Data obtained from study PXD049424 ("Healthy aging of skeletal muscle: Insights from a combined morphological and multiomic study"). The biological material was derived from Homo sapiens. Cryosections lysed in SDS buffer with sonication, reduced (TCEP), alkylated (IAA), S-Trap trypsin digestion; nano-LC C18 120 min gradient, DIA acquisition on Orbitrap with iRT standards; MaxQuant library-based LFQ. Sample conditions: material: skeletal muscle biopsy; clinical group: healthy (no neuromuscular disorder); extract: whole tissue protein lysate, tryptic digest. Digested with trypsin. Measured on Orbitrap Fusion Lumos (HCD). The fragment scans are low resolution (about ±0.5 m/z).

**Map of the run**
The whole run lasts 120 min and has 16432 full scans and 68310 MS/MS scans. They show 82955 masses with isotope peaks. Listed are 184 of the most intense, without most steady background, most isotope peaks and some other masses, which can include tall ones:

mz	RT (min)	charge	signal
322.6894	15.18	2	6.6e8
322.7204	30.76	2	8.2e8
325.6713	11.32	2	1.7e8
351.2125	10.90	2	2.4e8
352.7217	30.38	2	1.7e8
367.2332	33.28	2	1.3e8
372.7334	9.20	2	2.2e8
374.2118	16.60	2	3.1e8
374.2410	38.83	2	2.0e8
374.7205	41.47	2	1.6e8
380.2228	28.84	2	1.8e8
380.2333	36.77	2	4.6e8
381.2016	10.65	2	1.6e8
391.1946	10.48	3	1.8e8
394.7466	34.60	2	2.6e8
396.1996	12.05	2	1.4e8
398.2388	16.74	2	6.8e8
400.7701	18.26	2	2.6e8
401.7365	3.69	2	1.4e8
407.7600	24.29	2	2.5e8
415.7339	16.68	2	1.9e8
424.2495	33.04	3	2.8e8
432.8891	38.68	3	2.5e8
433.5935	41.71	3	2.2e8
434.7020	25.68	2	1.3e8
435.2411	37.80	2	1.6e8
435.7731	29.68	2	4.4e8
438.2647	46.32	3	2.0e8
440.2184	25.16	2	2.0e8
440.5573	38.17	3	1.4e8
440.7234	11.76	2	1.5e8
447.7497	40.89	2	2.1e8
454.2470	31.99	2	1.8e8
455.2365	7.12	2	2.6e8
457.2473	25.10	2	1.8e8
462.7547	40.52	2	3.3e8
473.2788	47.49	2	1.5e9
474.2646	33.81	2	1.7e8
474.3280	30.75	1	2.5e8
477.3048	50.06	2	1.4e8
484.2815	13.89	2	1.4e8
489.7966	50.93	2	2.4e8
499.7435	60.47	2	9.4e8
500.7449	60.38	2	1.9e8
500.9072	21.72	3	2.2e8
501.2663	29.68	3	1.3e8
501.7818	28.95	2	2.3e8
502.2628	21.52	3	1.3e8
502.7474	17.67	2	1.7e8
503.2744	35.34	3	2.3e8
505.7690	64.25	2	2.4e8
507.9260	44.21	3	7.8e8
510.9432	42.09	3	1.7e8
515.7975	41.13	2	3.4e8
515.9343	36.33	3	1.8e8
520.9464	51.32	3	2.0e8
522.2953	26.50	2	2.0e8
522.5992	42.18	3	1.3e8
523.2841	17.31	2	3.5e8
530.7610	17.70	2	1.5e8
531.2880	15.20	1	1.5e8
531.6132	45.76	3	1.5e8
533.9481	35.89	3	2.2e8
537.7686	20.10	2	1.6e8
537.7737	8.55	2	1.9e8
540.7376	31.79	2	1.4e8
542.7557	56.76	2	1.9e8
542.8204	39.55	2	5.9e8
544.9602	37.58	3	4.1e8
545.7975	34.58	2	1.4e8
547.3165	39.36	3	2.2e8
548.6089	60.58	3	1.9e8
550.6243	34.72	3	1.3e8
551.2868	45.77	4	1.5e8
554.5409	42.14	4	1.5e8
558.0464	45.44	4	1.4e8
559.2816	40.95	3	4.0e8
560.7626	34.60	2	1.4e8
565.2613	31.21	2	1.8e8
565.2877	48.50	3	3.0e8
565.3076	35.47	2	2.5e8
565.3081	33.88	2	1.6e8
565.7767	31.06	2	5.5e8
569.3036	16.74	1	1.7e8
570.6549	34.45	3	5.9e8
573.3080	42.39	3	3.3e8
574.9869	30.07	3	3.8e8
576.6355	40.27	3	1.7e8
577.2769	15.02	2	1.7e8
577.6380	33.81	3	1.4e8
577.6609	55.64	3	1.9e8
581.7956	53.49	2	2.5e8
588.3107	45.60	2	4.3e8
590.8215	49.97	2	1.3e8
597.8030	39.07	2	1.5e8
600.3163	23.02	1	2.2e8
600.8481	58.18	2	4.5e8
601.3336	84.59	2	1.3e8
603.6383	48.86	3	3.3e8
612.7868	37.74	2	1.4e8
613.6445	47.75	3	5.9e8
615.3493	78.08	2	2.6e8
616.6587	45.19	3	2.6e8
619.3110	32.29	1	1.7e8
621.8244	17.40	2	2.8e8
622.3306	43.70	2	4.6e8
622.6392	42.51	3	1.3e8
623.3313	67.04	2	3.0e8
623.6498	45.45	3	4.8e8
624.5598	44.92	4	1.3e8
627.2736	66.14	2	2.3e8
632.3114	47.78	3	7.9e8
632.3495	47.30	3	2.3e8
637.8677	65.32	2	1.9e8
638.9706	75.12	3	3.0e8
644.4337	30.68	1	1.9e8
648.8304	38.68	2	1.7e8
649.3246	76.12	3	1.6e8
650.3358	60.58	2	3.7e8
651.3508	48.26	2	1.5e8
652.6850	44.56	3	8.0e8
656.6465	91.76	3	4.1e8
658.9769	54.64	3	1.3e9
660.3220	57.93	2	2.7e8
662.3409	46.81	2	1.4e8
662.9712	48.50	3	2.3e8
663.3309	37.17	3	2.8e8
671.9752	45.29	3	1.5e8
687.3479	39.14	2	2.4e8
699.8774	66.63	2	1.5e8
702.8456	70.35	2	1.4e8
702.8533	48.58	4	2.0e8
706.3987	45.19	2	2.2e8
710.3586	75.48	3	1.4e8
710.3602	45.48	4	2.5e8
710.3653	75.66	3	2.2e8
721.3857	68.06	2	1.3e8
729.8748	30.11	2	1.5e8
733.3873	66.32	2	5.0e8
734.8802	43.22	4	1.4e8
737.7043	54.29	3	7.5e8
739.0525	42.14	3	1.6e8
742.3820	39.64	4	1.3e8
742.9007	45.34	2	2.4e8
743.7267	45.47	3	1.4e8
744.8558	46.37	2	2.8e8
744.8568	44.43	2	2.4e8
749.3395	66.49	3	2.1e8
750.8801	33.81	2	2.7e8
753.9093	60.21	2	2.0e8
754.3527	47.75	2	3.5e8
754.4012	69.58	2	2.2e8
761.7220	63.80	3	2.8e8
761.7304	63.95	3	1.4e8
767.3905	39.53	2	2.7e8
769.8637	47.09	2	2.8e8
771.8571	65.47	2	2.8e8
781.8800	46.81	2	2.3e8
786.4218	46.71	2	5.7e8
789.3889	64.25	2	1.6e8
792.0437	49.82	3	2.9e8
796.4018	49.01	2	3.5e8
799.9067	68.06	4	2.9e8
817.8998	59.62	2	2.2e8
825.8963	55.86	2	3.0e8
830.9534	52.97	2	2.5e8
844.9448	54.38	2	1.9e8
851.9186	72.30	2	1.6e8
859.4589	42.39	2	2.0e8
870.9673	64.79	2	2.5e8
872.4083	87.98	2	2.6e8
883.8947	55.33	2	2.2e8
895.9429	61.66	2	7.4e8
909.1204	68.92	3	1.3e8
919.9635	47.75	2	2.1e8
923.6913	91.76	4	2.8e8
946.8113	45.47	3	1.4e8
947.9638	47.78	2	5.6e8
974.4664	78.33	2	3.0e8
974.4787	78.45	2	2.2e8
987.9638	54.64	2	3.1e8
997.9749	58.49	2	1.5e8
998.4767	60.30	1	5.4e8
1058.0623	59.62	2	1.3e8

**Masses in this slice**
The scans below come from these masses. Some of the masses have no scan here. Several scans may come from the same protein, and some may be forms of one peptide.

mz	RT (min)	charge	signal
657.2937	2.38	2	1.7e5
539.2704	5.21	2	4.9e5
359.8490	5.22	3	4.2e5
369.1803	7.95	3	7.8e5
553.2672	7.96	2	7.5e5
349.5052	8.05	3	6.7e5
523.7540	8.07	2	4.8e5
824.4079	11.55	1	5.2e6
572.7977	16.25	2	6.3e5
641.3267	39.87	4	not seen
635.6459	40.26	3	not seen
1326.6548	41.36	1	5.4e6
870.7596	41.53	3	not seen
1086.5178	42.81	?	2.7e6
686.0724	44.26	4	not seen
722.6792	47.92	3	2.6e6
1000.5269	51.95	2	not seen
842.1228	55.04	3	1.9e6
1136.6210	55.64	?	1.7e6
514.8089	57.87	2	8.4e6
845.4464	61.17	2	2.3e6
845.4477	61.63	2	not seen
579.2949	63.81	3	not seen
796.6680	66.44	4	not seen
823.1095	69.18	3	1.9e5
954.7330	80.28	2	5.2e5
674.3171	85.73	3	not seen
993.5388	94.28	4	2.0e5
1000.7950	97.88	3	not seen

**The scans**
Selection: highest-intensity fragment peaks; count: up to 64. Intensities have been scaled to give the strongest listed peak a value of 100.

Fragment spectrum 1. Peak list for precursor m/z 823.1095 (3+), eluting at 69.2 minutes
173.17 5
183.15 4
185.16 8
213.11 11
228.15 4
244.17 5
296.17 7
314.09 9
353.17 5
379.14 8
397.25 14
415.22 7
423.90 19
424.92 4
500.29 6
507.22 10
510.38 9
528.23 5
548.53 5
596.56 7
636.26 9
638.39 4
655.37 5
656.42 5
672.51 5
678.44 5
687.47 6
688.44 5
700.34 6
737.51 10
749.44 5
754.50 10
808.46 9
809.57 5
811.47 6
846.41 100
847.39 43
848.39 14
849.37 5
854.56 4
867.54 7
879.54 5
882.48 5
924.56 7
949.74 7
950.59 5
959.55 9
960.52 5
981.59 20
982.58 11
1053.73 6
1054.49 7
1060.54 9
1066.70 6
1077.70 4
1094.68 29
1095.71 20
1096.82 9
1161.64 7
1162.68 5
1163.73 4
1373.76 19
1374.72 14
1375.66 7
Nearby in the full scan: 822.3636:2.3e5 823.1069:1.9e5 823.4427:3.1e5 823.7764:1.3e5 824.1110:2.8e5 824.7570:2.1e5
Peptide: VKAENIVGLGLPDTTIPIECQEK - 90%
Protein: Titin (TTN, Q8WZ42)
Peaks accounted for: [(228.15, "b2"), (397.25, "b8-H2O(2+)"), (423.90, "y7(2+)"), (507.22, "y4"), (596.56, "b12(2+)"), (636.26, "y5"), (638.39, "b6-NH3"), (655.37, "b6"), (678.44, "y12-H2O(2+)"), (687.47, "y12(2+)"), (737.51, "b7-NH3"), (749.44, "y6"), (754.50, "b7"), (846.41, "y7"), (847.39, "y7+i"), (924.56, "b9"), (959.55, "y8"), (960.52, "y8+i"), (981.59, "b10"), (982.58, "b10+i"), (1060.54, "y9"), (1094.68, "b11"), (1095.71, "b11+i"), (1161.64, "y10"), (1162.68, "y10+i"), (1373.76, "y12"), (1374.72, "y12+i")]

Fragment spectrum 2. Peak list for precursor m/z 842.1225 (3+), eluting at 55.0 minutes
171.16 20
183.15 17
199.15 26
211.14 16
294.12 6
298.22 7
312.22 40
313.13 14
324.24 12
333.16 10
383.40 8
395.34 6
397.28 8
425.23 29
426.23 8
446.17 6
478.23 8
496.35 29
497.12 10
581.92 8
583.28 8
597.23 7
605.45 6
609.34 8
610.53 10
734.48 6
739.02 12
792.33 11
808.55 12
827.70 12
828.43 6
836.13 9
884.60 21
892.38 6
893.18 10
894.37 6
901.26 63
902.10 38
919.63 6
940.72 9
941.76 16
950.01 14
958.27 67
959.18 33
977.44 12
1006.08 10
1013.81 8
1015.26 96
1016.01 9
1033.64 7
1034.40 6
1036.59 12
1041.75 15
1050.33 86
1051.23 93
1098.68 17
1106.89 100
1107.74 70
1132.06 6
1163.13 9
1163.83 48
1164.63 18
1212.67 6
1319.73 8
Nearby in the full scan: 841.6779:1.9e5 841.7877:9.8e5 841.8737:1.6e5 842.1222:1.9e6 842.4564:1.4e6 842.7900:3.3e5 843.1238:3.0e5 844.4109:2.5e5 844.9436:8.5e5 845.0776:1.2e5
Peptide: TPILAIN(+0.98)PIDRPGEPENLHIADK - 50%; TPILAINPIDRPGEPENLHIADK via the M+1 peak - 15%; TPILAINPIDRPGEPEN(+0.98)LHIADK - 10%; TPILAINPIDR(+0.98)PGEPENLHIADK - 10%; something unlisted - 15%
Protein: Titin (TTN, Q8WZ42)
Fragments explained for the leading candidate: [(171.16, "a2"), (199.15, "b2"), (294.12, "b3-H2O"), (312.22, "b3"), (333.16, "y3"), (425.23, "b4"), (426.23, "b4+i"), (446.17, "y4"), (478.23, "b5-H2O"), (496.35, "b5"), (583.28, "y5"), (609.34, "b6"), (792.33, "y7-H2O"), (808.55, "y22(3+)"), (836.13, "prec-H2O(3+)"), (901.26, "y16(2+)"), (958.27, "y17(2+)"), (1006.08, "y18-H2O(2+)"), (1015.26, "y18(2+)"), (1036.59, "y9"), (1041.75, "y19-H2O(2+)"), (1050.33, "y19(2+)"), (1106.89, "y20(2+)"), (1132.06, "b21(2+)"), (1163.83, "y21(2+)"), (1319.73, "y12")]

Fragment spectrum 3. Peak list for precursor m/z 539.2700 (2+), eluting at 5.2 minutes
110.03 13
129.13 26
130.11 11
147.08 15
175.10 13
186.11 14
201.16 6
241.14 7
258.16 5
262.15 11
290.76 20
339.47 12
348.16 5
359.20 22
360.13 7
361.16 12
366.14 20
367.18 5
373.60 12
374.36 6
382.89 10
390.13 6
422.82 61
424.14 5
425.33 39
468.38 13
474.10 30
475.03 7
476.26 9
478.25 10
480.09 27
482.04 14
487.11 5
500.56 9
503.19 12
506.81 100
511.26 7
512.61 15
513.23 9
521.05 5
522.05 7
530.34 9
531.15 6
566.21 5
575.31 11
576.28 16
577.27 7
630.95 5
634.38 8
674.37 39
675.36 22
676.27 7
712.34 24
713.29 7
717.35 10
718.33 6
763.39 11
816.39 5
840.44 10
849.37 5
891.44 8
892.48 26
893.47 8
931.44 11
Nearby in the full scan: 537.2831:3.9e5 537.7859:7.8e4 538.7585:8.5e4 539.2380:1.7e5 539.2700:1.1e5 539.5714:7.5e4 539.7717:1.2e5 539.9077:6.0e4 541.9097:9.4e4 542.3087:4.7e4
Peptide: DLHHVDVDK - 99%
Protein: Titin (TTN, Q8WZ42)
Peaks accounted for: [(110.03, "immonium H"), (129.13, "y1-H2O"), (147.08, "y1"), (201.16, "a2"), (262.15, "y2"), (348.16, "b3-H2O"), (361.16, "y3"), (366.14, "b3"), (367.18, "b3+i"), (425.33, "y7(2+)"), (476.26, "y4"), (503.19, "b4"), (530.34, "prec-H2O(2+)"), (575.31, "y5"), (712.34, "y6"), (713.29, "y6+i"), (717.35, "b6"), (816.39, "b7"), (849.37, "y7"), (931.44, "b8")]

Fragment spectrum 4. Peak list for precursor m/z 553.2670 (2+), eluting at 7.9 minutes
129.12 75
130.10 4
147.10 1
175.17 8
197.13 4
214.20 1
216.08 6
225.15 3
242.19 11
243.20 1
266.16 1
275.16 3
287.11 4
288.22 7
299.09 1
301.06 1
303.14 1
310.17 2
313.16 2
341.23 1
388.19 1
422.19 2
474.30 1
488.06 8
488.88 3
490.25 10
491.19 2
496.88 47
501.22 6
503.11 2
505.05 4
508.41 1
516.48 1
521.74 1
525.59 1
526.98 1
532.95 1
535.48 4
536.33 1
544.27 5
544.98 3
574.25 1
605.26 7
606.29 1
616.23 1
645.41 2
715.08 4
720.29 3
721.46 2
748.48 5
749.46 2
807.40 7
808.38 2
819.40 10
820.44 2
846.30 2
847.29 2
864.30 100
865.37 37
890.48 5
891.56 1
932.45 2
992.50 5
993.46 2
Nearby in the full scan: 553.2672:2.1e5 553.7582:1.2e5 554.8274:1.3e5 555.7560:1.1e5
Peptide: LKGSDDWER - 99%
Protein: Titin (TTN, Q8WZ42)
Peaks accounted for: [(175.17, "y1"), (225.15, "b2-NH3"), (242.19, "b2"), (287.11, "y2-NH3"), (490.25, "y3"), (491.19, "y3+i"), (496.88, "y8(2+)"), (501.22, "b5"), (544.27, "prec-H2O(2+)"), (605.26, "y4"), (606.29, "y4+i"), (720.29, "y5"), (721.46, "y5+i"), (807.40, "y6"), (808.38, "y6+i"), (846.30, "y7-H2O"), (847.29, "y7-NH3"), (864.30, "y7"), (865.37, "y7+i"), (992.50, "y8"), (993.46, "y8+i")]

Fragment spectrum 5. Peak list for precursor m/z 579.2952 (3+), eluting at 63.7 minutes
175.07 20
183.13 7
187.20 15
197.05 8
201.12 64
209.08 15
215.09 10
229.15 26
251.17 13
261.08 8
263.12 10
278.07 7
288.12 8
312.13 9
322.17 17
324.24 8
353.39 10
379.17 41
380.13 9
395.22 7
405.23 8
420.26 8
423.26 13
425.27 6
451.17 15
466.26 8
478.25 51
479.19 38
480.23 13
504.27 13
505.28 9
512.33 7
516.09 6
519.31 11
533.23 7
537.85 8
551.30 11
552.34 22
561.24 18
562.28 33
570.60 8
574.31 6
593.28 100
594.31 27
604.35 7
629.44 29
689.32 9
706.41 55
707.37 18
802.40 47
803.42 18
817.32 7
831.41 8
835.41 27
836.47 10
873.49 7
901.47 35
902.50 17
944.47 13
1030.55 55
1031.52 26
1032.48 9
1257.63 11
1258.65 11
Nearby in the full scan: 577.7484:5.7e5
Peptide: DILHPPEVELDVTCR - 90%
Protein: Titin (TTN, Q8WZ42)
Peaks accounted for: [(175.07, "y1"), (201.12, "a2"), (229.15, "b2"), (261.08, "y2-NH3"), (278.07, "y2"), (324.24, "b3-H2O"), (379.17, "y3"), (380.13, "y3+i"), (451.17, "b8(2+) or a4"), (478.25, "y4"), (516.09, "b9(2+)"), (593.28, "y5"), (594.31, "y5+i"), (629.44, "y11(2+)"), (706.41, "y6"), (707.37, "y6+i"), (802.40, "b7"), (803.42, "b7+i"), (817.32, "y7-H2O"), (835.41, "y7"), (836.47, "y7+i"), (873.49, "a8"), (901.47, "b8"), (902.50, "b8+i"), (1030.55, "b9"), (1031.52, "b9+i"), (1257.63, "y11"), (1258.65, "b11")]

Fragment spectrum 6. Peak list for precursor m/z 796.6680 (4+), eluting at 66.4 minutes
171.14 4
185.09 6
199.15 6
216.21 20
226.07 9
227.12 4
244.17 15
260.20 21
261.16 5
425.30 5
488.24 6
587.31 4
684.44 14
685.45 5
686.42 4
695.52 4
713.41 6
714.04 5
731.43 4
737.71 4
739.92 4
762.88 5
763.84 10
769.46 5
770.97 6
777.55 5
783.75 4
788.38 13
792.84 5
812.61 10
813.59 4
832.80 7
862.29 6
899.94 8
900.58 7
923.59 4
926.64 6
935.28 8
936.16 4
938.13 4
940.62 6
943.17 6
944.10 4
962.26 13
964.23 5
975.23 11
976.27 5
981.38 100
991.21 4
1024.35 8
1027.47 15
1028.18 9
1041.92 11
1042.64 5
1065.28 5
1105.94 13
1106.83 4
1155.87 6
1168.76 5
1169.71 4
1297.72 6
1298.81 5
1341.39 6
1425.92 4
Peptide: NEGGESDWVKTEEVVVKEDLQKPVLDLK - 99%
Protein: Titin (TTN, Q8WZ42)
Peaks accounted for: [(216.21, "a2"), (226.07, "b2-H2O"), (244.17, "b2"), (260.20, "y2"), (488.24, "y4"), (587.31, "y5"), (684.44, "y6"), (685.45, "y6+i"), (713.41, "y12(2+)"), (812.61, "y7 or y14(2+)"), (923.59, "y8-NH3"), (926.64, "y16(2+)"), (935.28, "b17-H2O(2+) or b17-NH3(2+)"), (940.62, "y8"), (962.26, "y25(3+)"), (991.21, "y17(2+)"), (1041.92, "y18(2+)"), (1105.94, "y19(2+)"), (1168.76, "y10"), (1169.71, "y10+i"), (1297.72, "y11"), (1298.81, "y11+i"), (1425.92, "y12")]

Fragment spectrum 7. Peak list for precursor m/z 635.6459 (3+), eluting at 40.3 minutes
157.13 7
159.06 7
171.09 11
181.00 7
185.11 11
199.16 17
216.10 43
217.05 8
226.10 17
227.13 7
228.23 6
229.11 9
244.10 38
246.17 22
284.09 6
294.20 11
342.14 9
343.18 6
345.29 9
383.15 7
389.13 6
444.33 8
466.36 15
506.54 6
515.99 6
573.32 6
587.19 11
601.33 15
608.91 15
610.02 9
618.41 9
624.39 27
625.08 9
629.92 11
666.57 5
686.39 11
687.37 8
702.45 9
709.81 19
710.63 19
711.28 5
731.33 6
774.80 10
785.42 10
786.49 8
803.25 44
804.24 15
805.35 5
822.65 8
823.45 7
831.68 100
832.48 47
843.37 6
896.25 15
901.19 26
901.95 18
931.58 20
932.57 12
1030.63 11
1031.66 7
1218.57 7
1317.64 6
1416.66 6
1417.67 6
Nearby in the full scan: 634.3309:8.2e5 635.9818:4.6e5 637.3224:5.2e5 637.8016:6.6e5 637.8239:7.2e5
Peptide: NEGGESDWVKTEEVVVK - 99%
Protein: Titin (TTN, Q8WZ42)
Peaks accounted for: [(159.06, "immonium W"), (216.10, "a2"), (226.10, "b2-H2O"), (244.10, "b2"), (246.17, "y2"), (284.09, "b3-NH3"), (345.29, "y3"), (444.33, "y4"), (466.36, "y8(2+)"), (515.99, "y9(2+)"), (573.32, "y5"), (608.91, "y10(2+)"), (629.92, "prec-H2O(3+)"), (666.57, "y11(2+)"), (702.45, "y6"), (709.81, "y12(2+)"), (731.33, "b13(2+)"), (774.80, "y13(2+)"), (785.42, "y7-H2O"), (803.25, "y14(2+)"), (822.65, "y15-H2O(2+)"), (831.68, "y15(2+)"), (896.25, "y16(2+)"), (931.58, "y8"), (932.57, "y8+i"), (1030.63, "y9"), (1031.66, "y9+i")]

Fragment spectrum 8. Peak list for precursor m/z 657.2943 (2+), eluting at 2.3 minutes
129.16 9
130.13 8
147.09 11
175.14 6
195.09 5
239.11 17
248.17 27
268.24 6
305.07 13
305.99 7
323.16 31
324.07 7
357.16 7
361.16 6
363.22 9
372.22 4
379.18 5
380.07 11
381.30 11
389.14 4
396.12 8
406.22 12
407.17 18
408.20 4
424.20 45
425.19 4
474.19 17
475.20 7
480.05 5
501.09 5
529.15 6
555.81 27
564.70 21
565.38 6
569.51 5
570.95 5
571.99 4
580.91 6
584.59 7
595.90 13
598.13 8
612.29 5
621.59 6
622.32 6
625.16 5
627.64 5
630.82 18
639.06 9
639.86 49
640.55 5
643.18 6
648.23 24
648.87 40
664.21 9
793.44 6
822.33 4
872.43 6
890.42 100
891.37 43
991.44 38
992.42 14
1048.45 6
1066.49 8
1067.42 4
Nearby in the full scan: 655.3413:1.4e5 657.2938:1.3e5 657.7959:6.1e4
Peptide: ANHTPESCPETK - 90%
Protein: Titin (TTN, Q8WZ42)
Peaks accounted for: [(129.16, "y1-H2O"), (147.09, "y1"), (248.17, "y2"), (305.07, "b3-H2O"), (323.16, "b3"), (396.12, "a4"), (406.22, "b4-H2O"), (407.17, "b4-NH3"), (408.20, "b4-NH3+i"), (424.20, "b4"), (425.19, "b4+i"), (474.19, "y4"), (475.20, "y4+i"), (555.81, "y10-H2O(2+)"), (564.70, "y10(2+)"), (648.23, "prec-H2O(2+)"), (664.21, "y6"), (793.44, "y7"), (822.33, "b8-H2O"), (872.43, "y8-H2O"), (890.42, "y8"), (891.37, "y8+i"), (991.44, "y9"), (992.42, "y9+i"), (1048.45, "b10-H2O"), (1066.49, "b10"), (1067.42, "b10+i")]

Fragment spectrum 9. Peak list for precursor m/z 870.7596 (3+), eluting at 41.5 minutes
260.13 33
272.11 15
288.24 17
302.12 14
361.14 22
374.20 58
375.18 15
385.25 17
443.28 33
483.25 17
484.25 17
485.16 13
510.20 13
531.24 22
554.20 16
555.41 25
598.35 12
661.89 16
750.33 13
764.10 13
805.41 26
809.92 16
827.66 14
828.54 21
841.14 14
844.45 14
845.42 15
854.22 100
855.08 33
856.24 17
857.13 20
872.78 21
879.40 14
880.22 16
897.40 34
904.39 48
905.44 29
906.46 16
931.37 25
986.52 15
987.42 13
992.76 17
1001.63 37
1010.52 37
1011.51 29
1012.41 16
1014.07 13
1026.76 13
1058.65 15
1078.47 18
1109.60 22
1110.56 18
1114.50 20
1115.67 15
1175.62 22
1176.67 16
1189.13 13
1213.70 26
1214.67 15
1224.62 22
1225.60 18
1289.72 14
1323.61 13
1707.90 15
Peptide: NSSGHAQGSAIVNVLDRPGPC[+47.9847]QNLK - 35%; something unlisted - 65%
Protein: Titin (TTN, Q8WZ42), if the peptide is right
Peaks accounted for: [(260.13, "y2"), (272.11, "b3-NH3"), (374.20, "y3"), (375.18, "y3+i"), (483.25, "b5"), (554.20, "b6"), (555.41, "b12(2+)"), (661.89, "b14(2+)"), (750.33, "y6"), (854.22, "b17(2+)"), (879.40, "b10-H2O"), (897.40, "b10"), (904.39, "y8"), (905.44, "y8+i"), (931.37, "b19(2+)"), (1010.52, "b11"), (1011.51, "b11+i"), (1109.60, "b12"), (1110.56, "b12+i"), (1175.62, "y10"), (1176.67, "y10+i")]

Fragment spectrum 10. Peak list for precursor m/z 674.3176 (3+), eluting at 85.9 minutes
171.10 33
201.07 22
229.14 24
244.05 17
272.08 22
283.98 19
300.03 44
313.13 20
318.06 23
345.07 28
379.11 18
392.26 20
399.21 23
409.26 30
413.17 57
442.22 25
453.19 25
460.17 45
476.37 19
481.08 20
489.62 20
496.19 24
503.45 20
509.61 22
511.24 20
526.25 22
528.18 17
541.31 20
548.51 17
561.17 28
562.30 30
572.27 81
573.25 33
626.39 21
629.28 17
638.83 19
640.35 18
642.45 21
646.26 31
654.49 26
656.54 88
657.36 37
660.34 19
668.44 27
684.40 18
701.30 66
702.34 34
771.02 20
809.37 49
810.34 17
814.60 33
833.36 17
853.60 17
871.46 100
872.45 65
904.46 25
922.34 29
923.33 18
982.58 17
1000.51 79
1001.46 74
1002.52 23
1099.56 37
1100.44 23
Peptide: STEYPCAGLVEGLEYSFR - 90%
Protein: Titin (TTN, Q8WZ42)
Peaks accounted for: [(171.10, "b2-H2O"), (318.06, "b3"), (392.26, "y3-NH3"), (409.26, "y3"), (481.08, "b4"), (511.24, "b10(2+)"), (541.31, "y9-H2O(2+)"), (572.27, "y4"), (573.25, "y4+i"), (626.39, "y11-H2O(2+)"), (668.44, "prec-H2O(3+)"), (701.30, "y5"), (702.34, "y5+i"), (771.02, "y14(2+)"), (809.37, "b8"), (810.34, "b8+i"), (814.60, "y6"), (871.46, "y7"), (872.45, "y7+i"), (904.46, "b9-H2O"), (922.34, "b9"), (923.33, "b9+i"), (1000.51, "y8"), (1099.56, "y9"), (1100.44, "y9+i")]

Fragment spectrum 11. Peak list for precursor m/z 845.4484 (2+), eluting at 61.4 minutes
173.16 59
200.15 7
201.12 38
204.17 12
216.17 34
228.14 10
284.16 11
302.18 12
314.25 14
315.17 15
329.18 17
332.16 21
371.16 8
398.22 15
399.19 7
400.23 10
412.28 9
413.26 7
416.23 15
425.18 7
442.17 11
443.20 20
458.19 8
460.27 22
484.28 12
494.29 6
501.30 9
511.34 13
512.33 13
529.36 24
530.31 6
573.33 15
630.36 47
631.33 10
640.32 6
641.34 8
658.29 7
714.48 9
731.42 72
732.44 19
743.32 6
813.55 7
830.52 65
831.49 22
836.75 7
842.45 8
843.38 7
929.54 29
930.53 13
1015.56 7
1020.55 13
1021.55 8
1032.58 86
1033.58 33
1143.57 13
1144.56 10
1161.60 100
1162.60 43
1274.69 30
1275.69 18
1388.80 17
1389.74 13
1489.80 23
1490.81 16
Peptide: TVTNLECVVTGLQQGK - 90%
Protein: Titin (TTN, Q8WZ42)
Peaks accounted for: [(173.16, "a2"), (201.12, "b2"), (204.17, "y2"), (284.16, "b3-H2O"), (302.18, "b3"), (314.25, "y3-H2O"), (315.17, "y3-NH3"), (332.16, "y3"), (398.22, "b4-H2O"), (416.23, "b4"), (442.17, "y4-H2O"), (443.20, "y4-NH3"), (460.27, "y4"), (501.30, "a5"), (511.34, "b5-H2O"), (529.36, "b5"), (530.31, "b5+i"), (573.33, "y5"), (630.36, "y6"), (631.33, "y6+i"), (640.32, "b6-H2O"), (641.34, "b6-NH3"), (658.29, "b6"), (714.48, "y7-NH3"), (731.42, "y7"), (732.44, "y7+i"), (743.32, "b7-H2O"), (813.55, "y8-NH3"), (830.52, "y8"), (831.49, "y8+i"), (842.45, "b8-H2O"), (929.54, "y9"), (930.53, "y9+i"), (1015.56, "y10-NH3"), (1032.58, "y10"), (1033.58, "y10+i"), (1143.57, "y11-H2O"), (1161.60, "y11"), (1162.60, "y11+i"), (1274.69, "y12"), (1275.69, "y12+i"), (1388.80, "y13"), (1389.74, "y13+i"), (1489.80, "y14"), (1490.81, "y14+i")]

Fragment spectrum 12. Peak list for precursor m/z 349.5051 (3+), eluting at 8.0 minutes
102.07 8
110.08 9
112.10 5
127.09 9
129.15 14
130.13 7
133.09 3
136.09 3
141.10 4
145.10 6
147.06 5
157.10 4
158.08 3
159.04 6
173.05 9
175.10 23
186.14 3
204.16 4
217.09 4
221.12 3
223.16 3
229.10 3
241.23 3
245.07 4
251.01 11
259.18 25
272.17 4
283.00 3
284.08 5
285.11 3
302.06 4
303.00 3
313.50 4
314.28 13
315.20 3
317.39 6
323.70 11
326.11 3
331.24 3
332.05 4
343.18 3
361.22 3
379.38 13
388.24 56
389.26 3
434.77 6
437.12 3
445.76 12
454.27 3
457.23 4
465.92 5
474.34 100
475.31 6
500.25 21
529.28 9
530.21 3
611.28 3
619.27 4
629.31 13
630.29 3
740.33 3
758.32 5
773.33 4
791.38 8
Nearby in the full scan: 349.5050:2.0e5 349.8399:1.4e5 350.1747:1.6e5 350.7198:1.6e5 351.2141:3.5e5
Peptide: VGDEEWRR - 99%
Protein: Titin (TTN, Q8WZ42)
Peaks accounted for: [(129.15, "a2"), (159.04, "immonium W"), (175.10, "y1"), (259.18, "y3(2+) or y5(3+)"), (272.17, "b3"), (314.28, "y2-NH3"), (323.70, "y4(2+)"), (331.24, "y2"), (379.38, "y5-H2O(2+)"), (388.24, "y5(2+)"), (445.76, "y6(2+)"), (474.34, "y7(2+)"), (500.25, "y3-NH3"), (629.31, "y4-NH3"), (630.29, "y4-NH3+i")]

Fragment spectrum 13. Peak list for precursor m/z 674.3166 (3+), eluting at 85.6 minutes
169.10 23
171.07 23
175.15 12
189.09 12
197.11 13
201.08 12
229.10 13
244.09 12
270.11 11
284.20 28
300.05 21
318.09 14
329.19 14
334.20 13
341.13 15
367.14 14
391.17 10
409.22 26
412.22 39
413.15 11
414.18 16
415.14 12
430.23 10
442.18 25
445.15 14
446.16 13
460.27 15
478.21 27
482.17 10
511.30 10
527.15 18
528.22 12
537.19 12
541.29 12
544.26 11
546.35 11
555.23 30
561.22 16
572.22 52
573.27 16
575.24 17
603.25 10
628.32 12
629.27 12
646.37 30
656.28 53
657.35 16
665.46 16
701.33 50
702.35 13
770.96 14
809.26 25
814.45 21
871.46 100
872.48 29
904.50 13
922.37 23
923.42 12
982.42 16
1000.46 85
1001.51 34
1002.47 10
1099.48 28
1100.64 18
The same precursor as scan 10 and at about the same time. The peaks in common include scan 10's y3, y4, y5, y6, y7, y8, y9 and y14(2+).
Peptide: STEYPCAGLVEGLEYSFR - 90%
Protein: Titin (TTN, Q8WZ42)
Peaks accounted for: [(171.07, "b2-H2O"), (175.15, "y1"), (189.09, "b2"), (318.09, "b3"), (391.17, "y3-H2O"), (409.22, "y3"), (511.30, "b10(2+)"), (555.23, "y4-NH3"), (572.22, "y4"), (573.27, "y4+i"), (701.33, "y5"), (702.35, "y5+i"), (770.96, "y14(2+)"), (809.26, "b8"), (814.45, "y6"), (871.46, "y7"), (872.48, "y7+i"), (922.37, "b9"), (923.42, "b9+i"), (982.42, "y8-H2O"), (1000.46, "y8"), (1001.51, "y8+i"), (1099.48, "y9"), (1100.64, "y9+i")]

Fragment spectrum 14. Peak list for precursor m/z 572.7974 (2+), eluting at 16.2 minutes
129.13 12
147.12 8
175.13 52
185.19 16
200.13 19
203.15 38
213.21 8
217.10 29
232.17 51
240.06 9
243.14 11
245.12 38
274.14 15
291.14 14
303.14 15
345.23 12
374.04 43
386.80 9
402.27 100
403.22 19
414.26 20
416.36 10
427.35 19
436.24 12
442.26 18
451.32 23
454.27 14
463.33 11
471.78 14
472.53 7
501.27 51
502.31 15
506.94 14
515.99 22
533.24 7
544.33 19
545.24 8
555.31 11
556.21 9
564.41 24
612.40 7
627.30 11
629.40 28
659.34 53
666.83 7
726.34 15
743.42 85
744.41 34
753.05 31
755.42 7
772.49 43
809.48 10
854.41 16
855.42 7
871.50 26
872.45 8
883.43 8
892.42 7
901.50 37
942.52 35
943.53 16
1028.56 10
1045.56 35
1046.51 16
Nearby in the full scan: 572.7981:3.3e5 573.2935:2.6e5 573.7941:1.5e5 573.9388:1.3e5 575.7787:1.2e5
Peptide: VCAQNQVGIGR - 90%
Protein: Titin (TTN, Q8WZ42)
Peaks accounted for: [(175.13, "y1 or a2"), (185.19, "b2-H2O"), (203.15, "b2"), (232.17, "y2"), (274.14, "b3"), (345.23, "y3"), (402.27, "y4"), (403.22, "y4+i"), (436.24, "y8(2+)"), (471.78, "y9(2+)"), (501.27, "y5"), (502.31, "y5+i"), (612.40, "y6-NH3"), (627.30, "b6-NH3"), (629.40, "y6"), (726.34, "b7-NH3"), (743.42, "y7"), (744.41, "y7+i"), (871.50, "y8"), (872.45, "y8+i"), (942.52, "y9"), (943.53, "y9+i"), (1028.56, "y10-NH3"), (1045.56, "y10"), (1046.51, "y10+i")]

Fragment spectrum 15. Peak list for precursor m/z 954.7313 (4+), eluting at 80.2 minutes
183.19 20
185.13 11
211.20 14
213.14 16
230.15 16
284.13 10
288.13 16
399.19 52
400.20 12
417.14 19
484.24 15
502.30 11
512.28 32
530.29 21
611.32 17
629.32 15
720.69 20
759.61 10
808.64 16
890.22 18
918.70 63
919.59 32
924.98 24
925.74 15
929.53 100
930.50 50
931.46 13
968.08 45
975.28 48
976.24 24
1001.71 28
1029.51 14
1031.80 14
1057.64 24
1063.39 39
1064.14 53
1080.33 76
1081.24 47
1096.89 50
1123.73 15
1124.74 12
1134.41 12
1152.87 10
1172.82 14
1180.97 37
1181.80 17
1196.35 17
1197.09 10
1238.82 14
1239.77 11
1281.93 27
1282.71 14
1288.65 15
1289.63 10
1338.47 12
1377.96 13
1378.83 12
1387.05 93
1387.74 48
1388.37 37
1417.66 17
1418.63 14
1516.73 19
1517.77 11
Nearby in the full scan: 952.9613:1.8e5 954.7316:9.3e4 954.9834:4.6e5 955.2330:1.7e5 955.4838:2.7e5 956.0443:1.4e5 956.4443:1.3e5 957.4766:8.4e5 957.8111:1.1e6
Peptide: ETADLVWTKPLSDGGSPILGYVVECQKPGTAQWNR - 90%
Protein: Titin (TTN, Q8WZ42)
Peaks accounted for: [(213.14, "b2-H2O"), (284.13, "b3-H2O"), (399.19, "b4-H2O"), (400.20, "b4-H2O+i"), (417.14, "b4"), (502.30, "a5"), (512.28, "b5-H2O"), (530.29, "b5"), (611.32, "b6-H2O"), (629.32, "b6"), (720.69, "y19(3+)"), (808.64, "y14(2+)"), (890.22, "y15(2+)"), (918.70, "y16(2+)"), (924.98, "y26(3+)"), (929.53, "y8"), (930.50, "y8+i"), (975.28, "y17(2+)"), (1031.80, "y18(2+)"), (1057.64, "y9"), (1063.39, "y29(3+)"), (1080.33, "y19(2+)"), (1123.73, "y20(2+) or b10-H2O"), (1180.97, "y22(2+)"), (1196.35, "y33(3+)"), (1281.93, "y24(2+)"), (1288.65, "y11"), (1289.63, "y11+i"), (1338.47, "y25(2+)"), (1377.96, "y26-H2O(2+)"), (1387.05, "y26(2+)"), (1417.66, "y12"), (1418.63, "y12+i"), (1516.73, "y13"), (1517.77, "y13+i")]

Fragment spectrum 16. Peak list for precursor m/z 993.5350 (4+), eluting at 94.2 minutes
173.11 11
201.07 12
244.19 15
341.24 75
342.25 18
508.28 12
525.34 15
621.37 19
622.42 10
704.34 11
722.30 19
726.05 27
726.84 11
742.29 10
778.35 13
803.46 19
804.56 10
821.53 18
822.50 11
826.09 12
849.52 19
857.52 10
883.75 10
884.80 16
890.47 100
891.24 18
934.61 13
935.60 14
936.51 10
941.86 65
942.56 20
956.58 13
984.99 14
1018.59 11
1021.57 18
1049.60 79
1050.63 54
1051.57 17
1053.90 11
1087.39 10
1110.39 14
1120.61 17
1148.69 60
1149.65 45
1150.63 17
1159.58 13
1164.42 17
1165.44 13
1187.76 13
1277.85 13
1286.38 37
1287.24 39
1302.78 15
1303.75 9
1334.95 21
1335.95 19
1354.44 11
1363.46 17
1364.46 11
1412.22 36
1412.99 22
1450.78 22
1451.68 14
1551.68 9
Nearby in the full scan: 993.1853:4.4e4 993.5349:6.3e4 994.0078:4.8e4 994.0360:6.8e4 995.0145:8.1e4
Peptide: TVAVHLTVLDVPGPPTGPINILDVTPEHMTISWQPPK via the M+1 peak - 55%; TVAVHLTVLDVPGPPTGPIN(+0.98)ILDVTPEHMTISWQPPK - 30%; something unlisted - 15%
Protein: Titin (TTN, Q8WZ42)
Fragments explained for the leading candidate: [(173.11, "a2"), (201.07, "b2"), (244.19, "y2"), (341.24, "y3"), (508.28, "b5"), (525.34, "b10(2+)"), (621.37, "b6"), (622.42, "b6+i"), (704.34, "b7-H2O"), (722.30, "b7"), (726.05, "y12(2+)"), (742.29, "y6"), (803.46, "b8-H2O"), (804.56, "b8-H2O+i"), (821.53, "b8"), (822.50, "b8+i"), (826.09, "y14(2+)"), (883.75, "y15(2+)"), (890.47, "y24(3+)"), (934.61, "b9"), (941.86, "y26(3+)"), (956.58, "y8"), (1049.60, "b10"), (1050.63, "b10+i"), (1053.90, "y18(2+)"), (1110.39, "y19(2+)"), (1148.69, "b11"), (1149.65, "b11+i"), (1286.38, "y23(2+)"), (1302.78, "b13"), (1303.75, "b13+i"), (1334.95, "y24(2+)"), (1363.46, "y25(2+)"), (1412.22, "y26(2+)"), (1450.78, "y12"), (1451.68, "y12+i"), (1551.68, "y13")]

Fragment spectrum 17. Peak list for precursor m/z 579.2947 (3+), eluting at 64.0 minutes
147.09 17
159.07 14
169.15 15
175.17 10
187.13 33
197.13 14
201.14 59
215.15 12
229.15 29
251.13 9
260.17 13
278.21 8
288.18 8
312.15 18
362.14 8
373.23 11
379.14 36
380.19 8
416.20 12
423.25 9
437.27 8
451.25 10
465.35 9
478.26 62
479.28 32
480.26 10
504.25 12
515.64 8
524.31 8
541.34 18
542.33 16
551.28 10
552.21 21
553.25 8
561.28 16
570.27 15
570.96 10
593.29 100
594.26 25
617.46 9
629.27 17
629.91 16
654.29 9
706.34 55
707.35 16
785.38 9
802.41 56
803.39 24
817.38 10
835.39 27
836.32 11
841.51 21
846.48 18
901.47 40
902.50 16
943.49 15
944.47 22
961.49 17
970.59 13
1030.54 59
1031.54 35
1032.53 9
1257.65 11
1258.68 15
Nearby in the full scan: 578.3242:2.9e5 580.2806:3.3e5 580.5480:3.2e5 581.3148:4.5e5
Same precursor as scan 5 and at about the same time. Recurring here: scan 5's y2, y3, y4, y5, y6, y7, y11 and y11(2+).
Peptide: DILHPPEVELDVTCR - 90%
Protein: Titin (TTN, Q8WZ42)
Peaks accounted for: [(175.17, "y1"), (201.14, "a2"), (229.15, "b2"), (260.17, "y2-H2O"), (278.21, "y2"), (362.14, "y3-NH3"), (379.14, "y3"), (380.19, "y3+i"), (451.25, "b8(2+) or a4"), (478.26, "y4"), (515.64, "b9(2+)"), (593.29, "y5"), (594.26, "y5+i"), (629.27, "y11(2+)"), (706.34, "y6"), (707.35, "y6+i"), (802.41, "b7"), (803.39, "b7+i"), (817.38, "y7-H2O"), (835.39, "y7"), (836.32, "y7+i"), (901.47, "b8"), (902.50, "b8+i"), (1030.54, "b9"), (1031.54, "b9+i"), (1257.65, "y11"), (1258.68, "b11")]

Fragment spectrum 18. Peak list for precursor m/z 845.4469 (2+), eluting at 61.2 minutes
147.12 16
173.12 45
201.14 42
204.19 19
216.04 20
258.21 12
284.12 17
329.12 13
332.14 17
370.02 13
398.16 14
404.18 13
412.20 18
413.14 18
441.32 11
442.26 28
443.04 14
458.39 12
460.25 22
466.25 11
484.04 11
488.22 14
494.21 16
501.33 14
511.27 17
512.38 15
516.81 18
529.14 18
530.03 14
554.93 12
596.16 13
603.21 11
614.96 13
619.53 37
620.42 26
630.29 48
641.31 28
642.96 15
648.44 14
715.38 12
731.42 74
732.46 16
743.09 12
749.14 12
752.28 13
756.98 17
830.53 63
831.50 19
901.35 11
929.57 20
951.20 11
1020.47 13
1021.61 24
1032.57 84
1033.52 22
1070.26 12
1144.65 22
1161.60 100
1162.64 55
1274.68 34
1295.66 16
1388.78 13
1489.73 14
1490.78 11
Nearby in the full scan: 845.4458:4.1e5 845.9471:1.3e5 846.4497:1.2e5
Same precursor as scan 11 and at about the same time. Shared peaks include that scan's y7, y8, y9, y10, y11, y12, y13 and y14.
Peptide: TVTNLECVVTGLQQGK - 90%
Protein: Titin (TTN, Q8WZ42)
Peaks accounted for: [(147.12, "y1"), (173.12, "a2"), (201.14, "b2"), (204.19, "y2"), (284.12, "b3-H2O"), (332.14, "y3"), (398.16, "b4-H2O"), (442.26, "y4-H2O"), (460.25, "y4"), (501.33, "a5"), (511.27, "b5-H2O"), (516.81, "y10(2+)"), (630.29, "y6"), (641.31, "b6-NH3"), (731.42, "y7"), (732.46, "y7+i"), (830.53, "y8"), (831.50, "y8+i"), (929.57, "y9"), (1032.57, "y10"), (1033.52, "y10+i"), (1161.60, "y11"), (1162.64, "y11+i"), (1274.68, "y12"), (1388.78, "y13"), (1489.73, "y14"), (1490.78, "y14+i")]

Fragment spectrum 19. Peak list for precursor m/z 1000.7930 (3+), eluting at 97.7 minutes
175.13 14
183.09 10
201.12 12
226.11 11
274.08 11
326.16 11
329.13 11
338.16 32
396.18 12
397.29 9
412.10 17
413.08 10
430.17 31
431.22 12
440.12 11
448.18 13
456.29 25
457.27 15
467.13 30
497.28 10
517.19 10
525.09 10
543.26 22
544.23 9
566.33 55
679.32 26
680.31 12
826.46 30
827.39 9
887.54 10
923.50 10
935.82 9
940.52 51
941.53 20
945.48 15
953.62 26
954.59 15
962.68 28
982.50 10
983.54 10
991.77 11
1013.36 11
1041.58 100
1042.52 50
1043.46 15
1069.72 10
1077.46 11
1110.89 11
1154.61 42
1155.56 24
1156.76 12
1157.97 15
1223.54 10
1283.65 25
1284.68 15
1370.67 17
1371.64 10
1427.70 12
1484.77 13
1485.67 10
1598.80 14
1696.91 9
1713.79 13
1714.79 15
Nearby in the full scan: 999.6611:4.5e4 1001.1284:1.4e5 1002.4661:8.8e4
Peptide: ENCTISWENPLDNGGSEITNFIVEYR - 90%
Protein: Titin (TTN, Q8WZ42)
Peaks accounted for: [(175.13, "y1"), (226.11, "b2-H2O"), (329.13, "b3-H2O"), (338.16, "y2"), (430.17, "b4-H2O"), (431.22, "b4-H2O+i"), (448.18, "b4"), (467.13, "y3"), (543.26, "b5-H2O"), (566.33, "y4"), (679.32, "y5"), (680.31, "y5+i"), (826.46, "y6"), (827.39, "y6+i"), (923.50, "y7-NH3"), (940.52, "y7"), (941.53, "y7+i"), (953.62, "y17-H2O(2+)"), (962.68, "y17(2+)"), (1041.58, "y8"), (1042.52, "y8+i"), (1077.46, "b9"), (1154.61, "y9"), (1155.56, "y9+i"), (1283.65, "y10"), (1284.68, "y10+i"), (1370.67, "y11"), (1371.64, "y11+i"), (1427.70, "y12"), (1484.77, "y13"), (1485.67, "y13+i"), (1598.80, "y14"), (1713.79, "y15"), (1714.79, "y15+i")]

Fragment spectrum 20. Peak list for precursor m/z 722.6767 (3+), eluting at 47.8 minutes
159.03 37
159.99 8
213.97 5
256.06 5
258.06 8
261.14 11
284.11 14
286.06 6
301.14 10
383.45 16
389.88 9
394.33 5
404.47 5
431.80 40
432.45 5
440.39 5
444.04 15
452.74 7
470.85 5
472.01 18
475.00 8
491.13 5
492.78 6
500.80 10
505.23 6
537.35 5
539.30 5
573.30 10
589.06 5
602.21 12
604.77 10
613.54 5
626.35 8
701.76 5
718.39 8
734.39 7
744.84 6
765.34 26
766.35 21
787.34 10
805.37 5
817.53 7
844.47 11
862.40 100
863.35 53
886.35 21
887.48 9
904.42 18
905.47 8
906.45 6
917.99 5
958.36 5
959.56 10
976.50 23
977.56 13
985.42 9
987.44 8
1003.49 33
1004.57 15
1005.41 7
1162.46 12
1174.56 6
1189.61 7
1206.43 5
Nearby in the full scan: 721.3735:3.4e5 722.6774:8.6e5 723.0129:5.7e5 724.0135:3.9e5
Peptide: VSKEEMTVVWNPPEYDGGK via the M+1 peak - 90%
Protein: Titin (TTN, Q8WZ42)
Peaks accounted for: [(159.03, "immonium W"), (261.14, "y3"), (383.45, "y7(2+)"), (431.80, "y8(2+)"), (452.74, "b8(2+)"), (539.30, "y5"), (573.30, "b5"), (765.34, "y7"), (787.34, "b7-H2O"), (805.37, "b7"), (844.47, "y8-H2O"), (862.40, "y8"), (863.35, "y8+i"), (886.35, "b8-H2O or b15-H2O(2+)"), (904.42, "b8"), (905.47, "b8+i"), (958.36, "y9-H2O"), (976.50, "y9"), (977.56, "y9+i"), (1003.49, "b9"), (1004.57, "b9+i"), (1162.46, "y10"), (1189.61, "b10")]

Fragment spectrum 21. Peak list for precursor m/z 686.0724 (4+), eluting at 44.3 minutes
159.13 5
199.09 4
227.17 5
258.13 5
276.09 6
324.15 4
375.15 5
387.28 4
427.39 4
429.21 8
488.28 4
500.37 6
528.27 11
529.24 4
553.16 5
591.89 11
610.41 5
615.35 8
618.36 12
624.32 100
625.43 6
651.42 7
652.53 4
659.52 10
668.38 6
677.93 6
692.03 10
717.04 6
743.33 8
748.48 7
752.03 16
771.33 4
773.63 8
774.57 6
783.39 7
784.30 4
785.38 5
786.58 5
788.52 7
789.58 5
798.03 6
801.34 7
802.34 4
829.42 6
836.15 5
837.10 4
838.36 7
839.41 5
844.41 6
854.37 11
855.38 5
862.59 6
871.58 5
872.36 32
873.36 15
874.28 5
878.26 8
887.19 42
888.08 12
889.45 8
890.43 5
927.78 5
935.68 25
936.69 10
Peptide: TSCHVSWAPPENDGGSQVTHYIVEK - 90%
Protein: Titin (TTN, Q8WZ42)
Peaks accounted for: [(159.13, "immonium W"), (429.21, "b4"), (488.28, "y4"), (528.27, "b5"), (529.24, "b5+i"), (591.89, "y16(3+)"), (615.35, "b6"), (624.32, "y17(3+)"), (651.42, "y5"), (659.52, "y12(2+)"), (717.04, "y13(2+)"), (752.03, "b21(3+)"), (783.39, "b7-H2O"), (784.30, "b7-H2O+i"), (788.52, "y6"), (801.34, "b7"), (802.34, "b7+i"), (854.37, "b8-H2O"), (855.38, "b8-H2O+i"), (872.36, "b8"), (873.36, "b8+i"), (887.19, "y16(2+)"), (889.45, "y7"), (890.43, "y7+i"), (935.68, "y17(2+)")]

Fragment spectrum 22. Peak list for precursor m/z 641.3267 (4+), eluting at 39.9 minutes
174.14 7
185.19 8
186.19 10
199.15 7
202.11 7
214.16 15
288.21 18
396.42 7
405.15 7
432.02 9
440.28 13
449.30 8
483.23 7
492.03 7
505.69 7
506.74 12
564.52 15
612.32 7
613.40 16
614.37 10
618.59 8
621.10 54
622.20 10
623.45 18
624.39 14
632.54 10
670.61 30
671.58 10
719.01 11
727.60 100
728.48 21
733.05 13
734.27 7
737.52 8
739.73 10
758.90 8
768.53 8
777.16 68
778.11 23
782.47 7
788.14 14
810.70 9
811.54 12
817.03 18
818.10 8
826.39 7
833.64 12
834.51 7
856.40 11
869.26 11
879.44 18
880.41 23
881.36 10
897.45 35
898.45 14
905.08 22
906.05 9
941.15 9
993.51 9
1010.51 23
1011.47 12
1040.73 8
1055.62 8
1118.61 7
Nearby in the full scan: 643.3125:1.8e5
Peptide: NSSGHAQGSAIVNVLDRPGPCQNLK - 90%
Protein: Titin (TTN, Q8WZ42)
Peaks accounted for: [(174.14, "a2"), (185.19, "b2-NH3"), (202.11, "b2"), (449.30, "b10(2+)"), (483.23, "b5"), (505.69, "b11(2+)"), (506.74, "y9(2+)"), (564.52, "y10(2+)"), (612.32, "b13(2+)"), (621.10, "b19(3+) or y11(2+)"), (670.61, "y12(2+) or y19(3+)"), (727.60, "y13(2+)"), (758.90, "y22(3+)"), (777.16, "y14(2+)"), (788.14, "y23(3+)"), (817.03, "y24(3+)"), (826.39, "b9"), (833.64, "y15(2+)"), (856.40, "y8"), (869.26, "y16(2+)"), (879.44, "b10-H2O"), (880.41, "b10-NH3"), (881.36, "b10-NH3+i"), (897.45, "b10"), (898.45, "b10+i"), (941.15, "y18(2+)"), (993.51, "b11-NH3"), (1010.51, "b11"), (1011.47, "b11+i"), (1040.73, "y20(2+)")]

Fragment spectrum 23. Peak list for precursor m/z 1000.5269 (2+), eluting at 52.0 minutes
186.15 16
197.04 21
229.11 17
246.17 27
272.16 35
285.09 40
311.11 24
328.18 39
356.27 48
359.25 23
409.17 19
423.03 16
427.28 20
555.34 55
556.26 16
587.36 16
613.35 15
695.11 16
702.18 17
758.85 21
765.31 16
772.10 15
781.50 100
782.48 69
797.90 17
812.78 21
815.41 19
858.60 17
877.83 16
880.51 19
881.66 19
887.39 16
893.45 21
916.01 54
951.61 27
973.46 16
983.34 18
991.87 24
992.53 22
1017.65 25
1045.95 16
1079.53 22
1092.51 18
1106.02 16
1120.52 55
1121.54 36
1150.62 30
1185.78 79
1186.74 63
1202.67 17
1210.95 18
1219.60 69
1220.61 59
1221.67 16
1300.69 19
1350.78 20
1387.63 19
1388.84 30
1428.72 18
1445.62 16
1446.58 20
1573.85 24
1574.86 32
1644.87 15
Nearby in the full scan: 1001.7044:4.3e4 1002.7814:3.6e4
Peptide: AVNAAGESDPAHVPEPVLVK - 99%
Protein: Titin (TTN, Q8WZ42)
Peaks accounted for: [(229.11, "y2-NH3"), (246.17, "y2"), (285.09, "b3"), (328.18, "a4"), (356.27, "b4"), (359.25, "y3"), (409.17, "b5-H2O"), (427.28, "b5"), (555.34, "y5"), (556.26, "y5+i"), (613.35, "b7"), (758.85, "y14(2+)"), (772.10, "b16(2+)"), (781.50, "y7"), (815.41, "b9"), (858.60, "y17(2+)"), (880.51, "y8"), (983.34, "b11"), (991.87, "prec-H2O(2+)"), (1017.65, "y9"), (1092.51, "a12"), (1120.52, "b12"), (1121.54, "b12+i"), (1185.78, "y11"), (1186.74, "y11+i"), (1219.60, "b13"), (1220.61, "b13+i"), (1300.69, "y12"), (1428.72, "b15-NH3"), (1445.62, "b15"), (1573.85, "y15"), (1644.87, "y16")]

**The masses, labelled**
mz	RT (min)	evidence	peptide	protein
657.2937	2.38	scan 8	ANHTPESCPETK	TTN
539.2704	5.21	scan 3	DLHHVDVDK	TTN
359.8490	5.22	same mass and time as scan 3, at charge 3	DLHHVDVDK	TTN
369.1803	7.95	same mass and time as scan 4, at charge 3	LKGSDDWER	TTN
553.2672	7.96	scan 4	LKGSDDWER	TTN
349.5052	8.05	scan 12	VGDEEWRR	TTN
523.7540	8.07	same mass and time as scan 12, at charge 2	VGDEEWRR	TTN
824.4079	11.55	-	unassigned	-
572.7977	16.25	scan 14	VCAQNQVGIGR	TTN
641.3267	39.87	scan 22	NSSGHAQGSAIVNVLDRPGPCQNLK	TTN
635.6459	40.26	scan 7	NEGGESDWVKTEEVVVK	TTN
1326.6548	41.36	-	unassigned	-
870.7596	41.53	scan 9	NSSGHAQGSAIVNVLDRPGPC[+47.9847]QNLK (only a guess)	TTN, if the peptide is right
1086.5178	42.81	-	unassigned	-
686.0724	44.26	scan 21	TSCHVSWAPPENDGGSQVTHYIVEK	TTN
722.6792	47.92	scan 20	VSKEEMTVVWNPPEYDGGK via the M+1 peak	TTN
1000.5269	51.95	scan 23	AVNAAGESDPAHVPEPVLVK	TTN
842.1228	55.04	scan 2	TPILAIN(+0.98)PIDRPGEPENLHIADK (modification uncertain)	TTN
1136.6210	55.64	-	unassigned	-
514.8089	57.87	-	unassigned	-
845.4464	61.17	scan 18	TVTNLECVVTGLQQGK	TTN
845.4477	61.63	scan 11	TVTNLECVVTGLQQGK	TTN
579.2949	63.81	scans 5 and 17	DILHPPEVELDVTCR	TTN
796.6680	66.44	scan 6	NEGGESDWVKTEEVVVKEDLQKPVLDLK	TTN
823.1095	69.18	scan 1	VKAENIVGLGLPDTTIPIECQEK	TTN
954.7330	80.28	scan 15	ETADLVWTKPLSDGGSPILGYVVECQKPGTAQWNR	TTN
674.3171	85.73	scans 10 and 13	STEYPCAGLVEGLEYSFR	TTN
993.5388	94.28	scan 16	TVAVHLTVLDVPGPPTGPINILDVTPEHMTISWQPPK via the M+1 peak (modification uncertain)	TTN
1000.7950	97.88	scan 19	ENCTISWENPLDNGGSEITNFIVEYR	TTN

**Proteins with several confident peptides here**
- Scans 1, 2, 3, 4, 5, 6, 7, 8, 10, 11, 12, 13, 14, 15, 16, 17, 18, 19, 20, 21, 22 and 23: 19 peptides of Titin (TTN, Q8WZ42). These scans cover residues 18081-18100, 18118-18137, 18342-18350, 18388-18403, 18409-18431, 18520-18556, 18745-18779, 18828-18842, 18912-18936, 18943-18968, 19017-19039, 19068-19076, 19106-19133, 19334-19352, 19504-19514, 19640-19664 and 20075-20092 of its 34350 residues. Scan 9 may belong here too.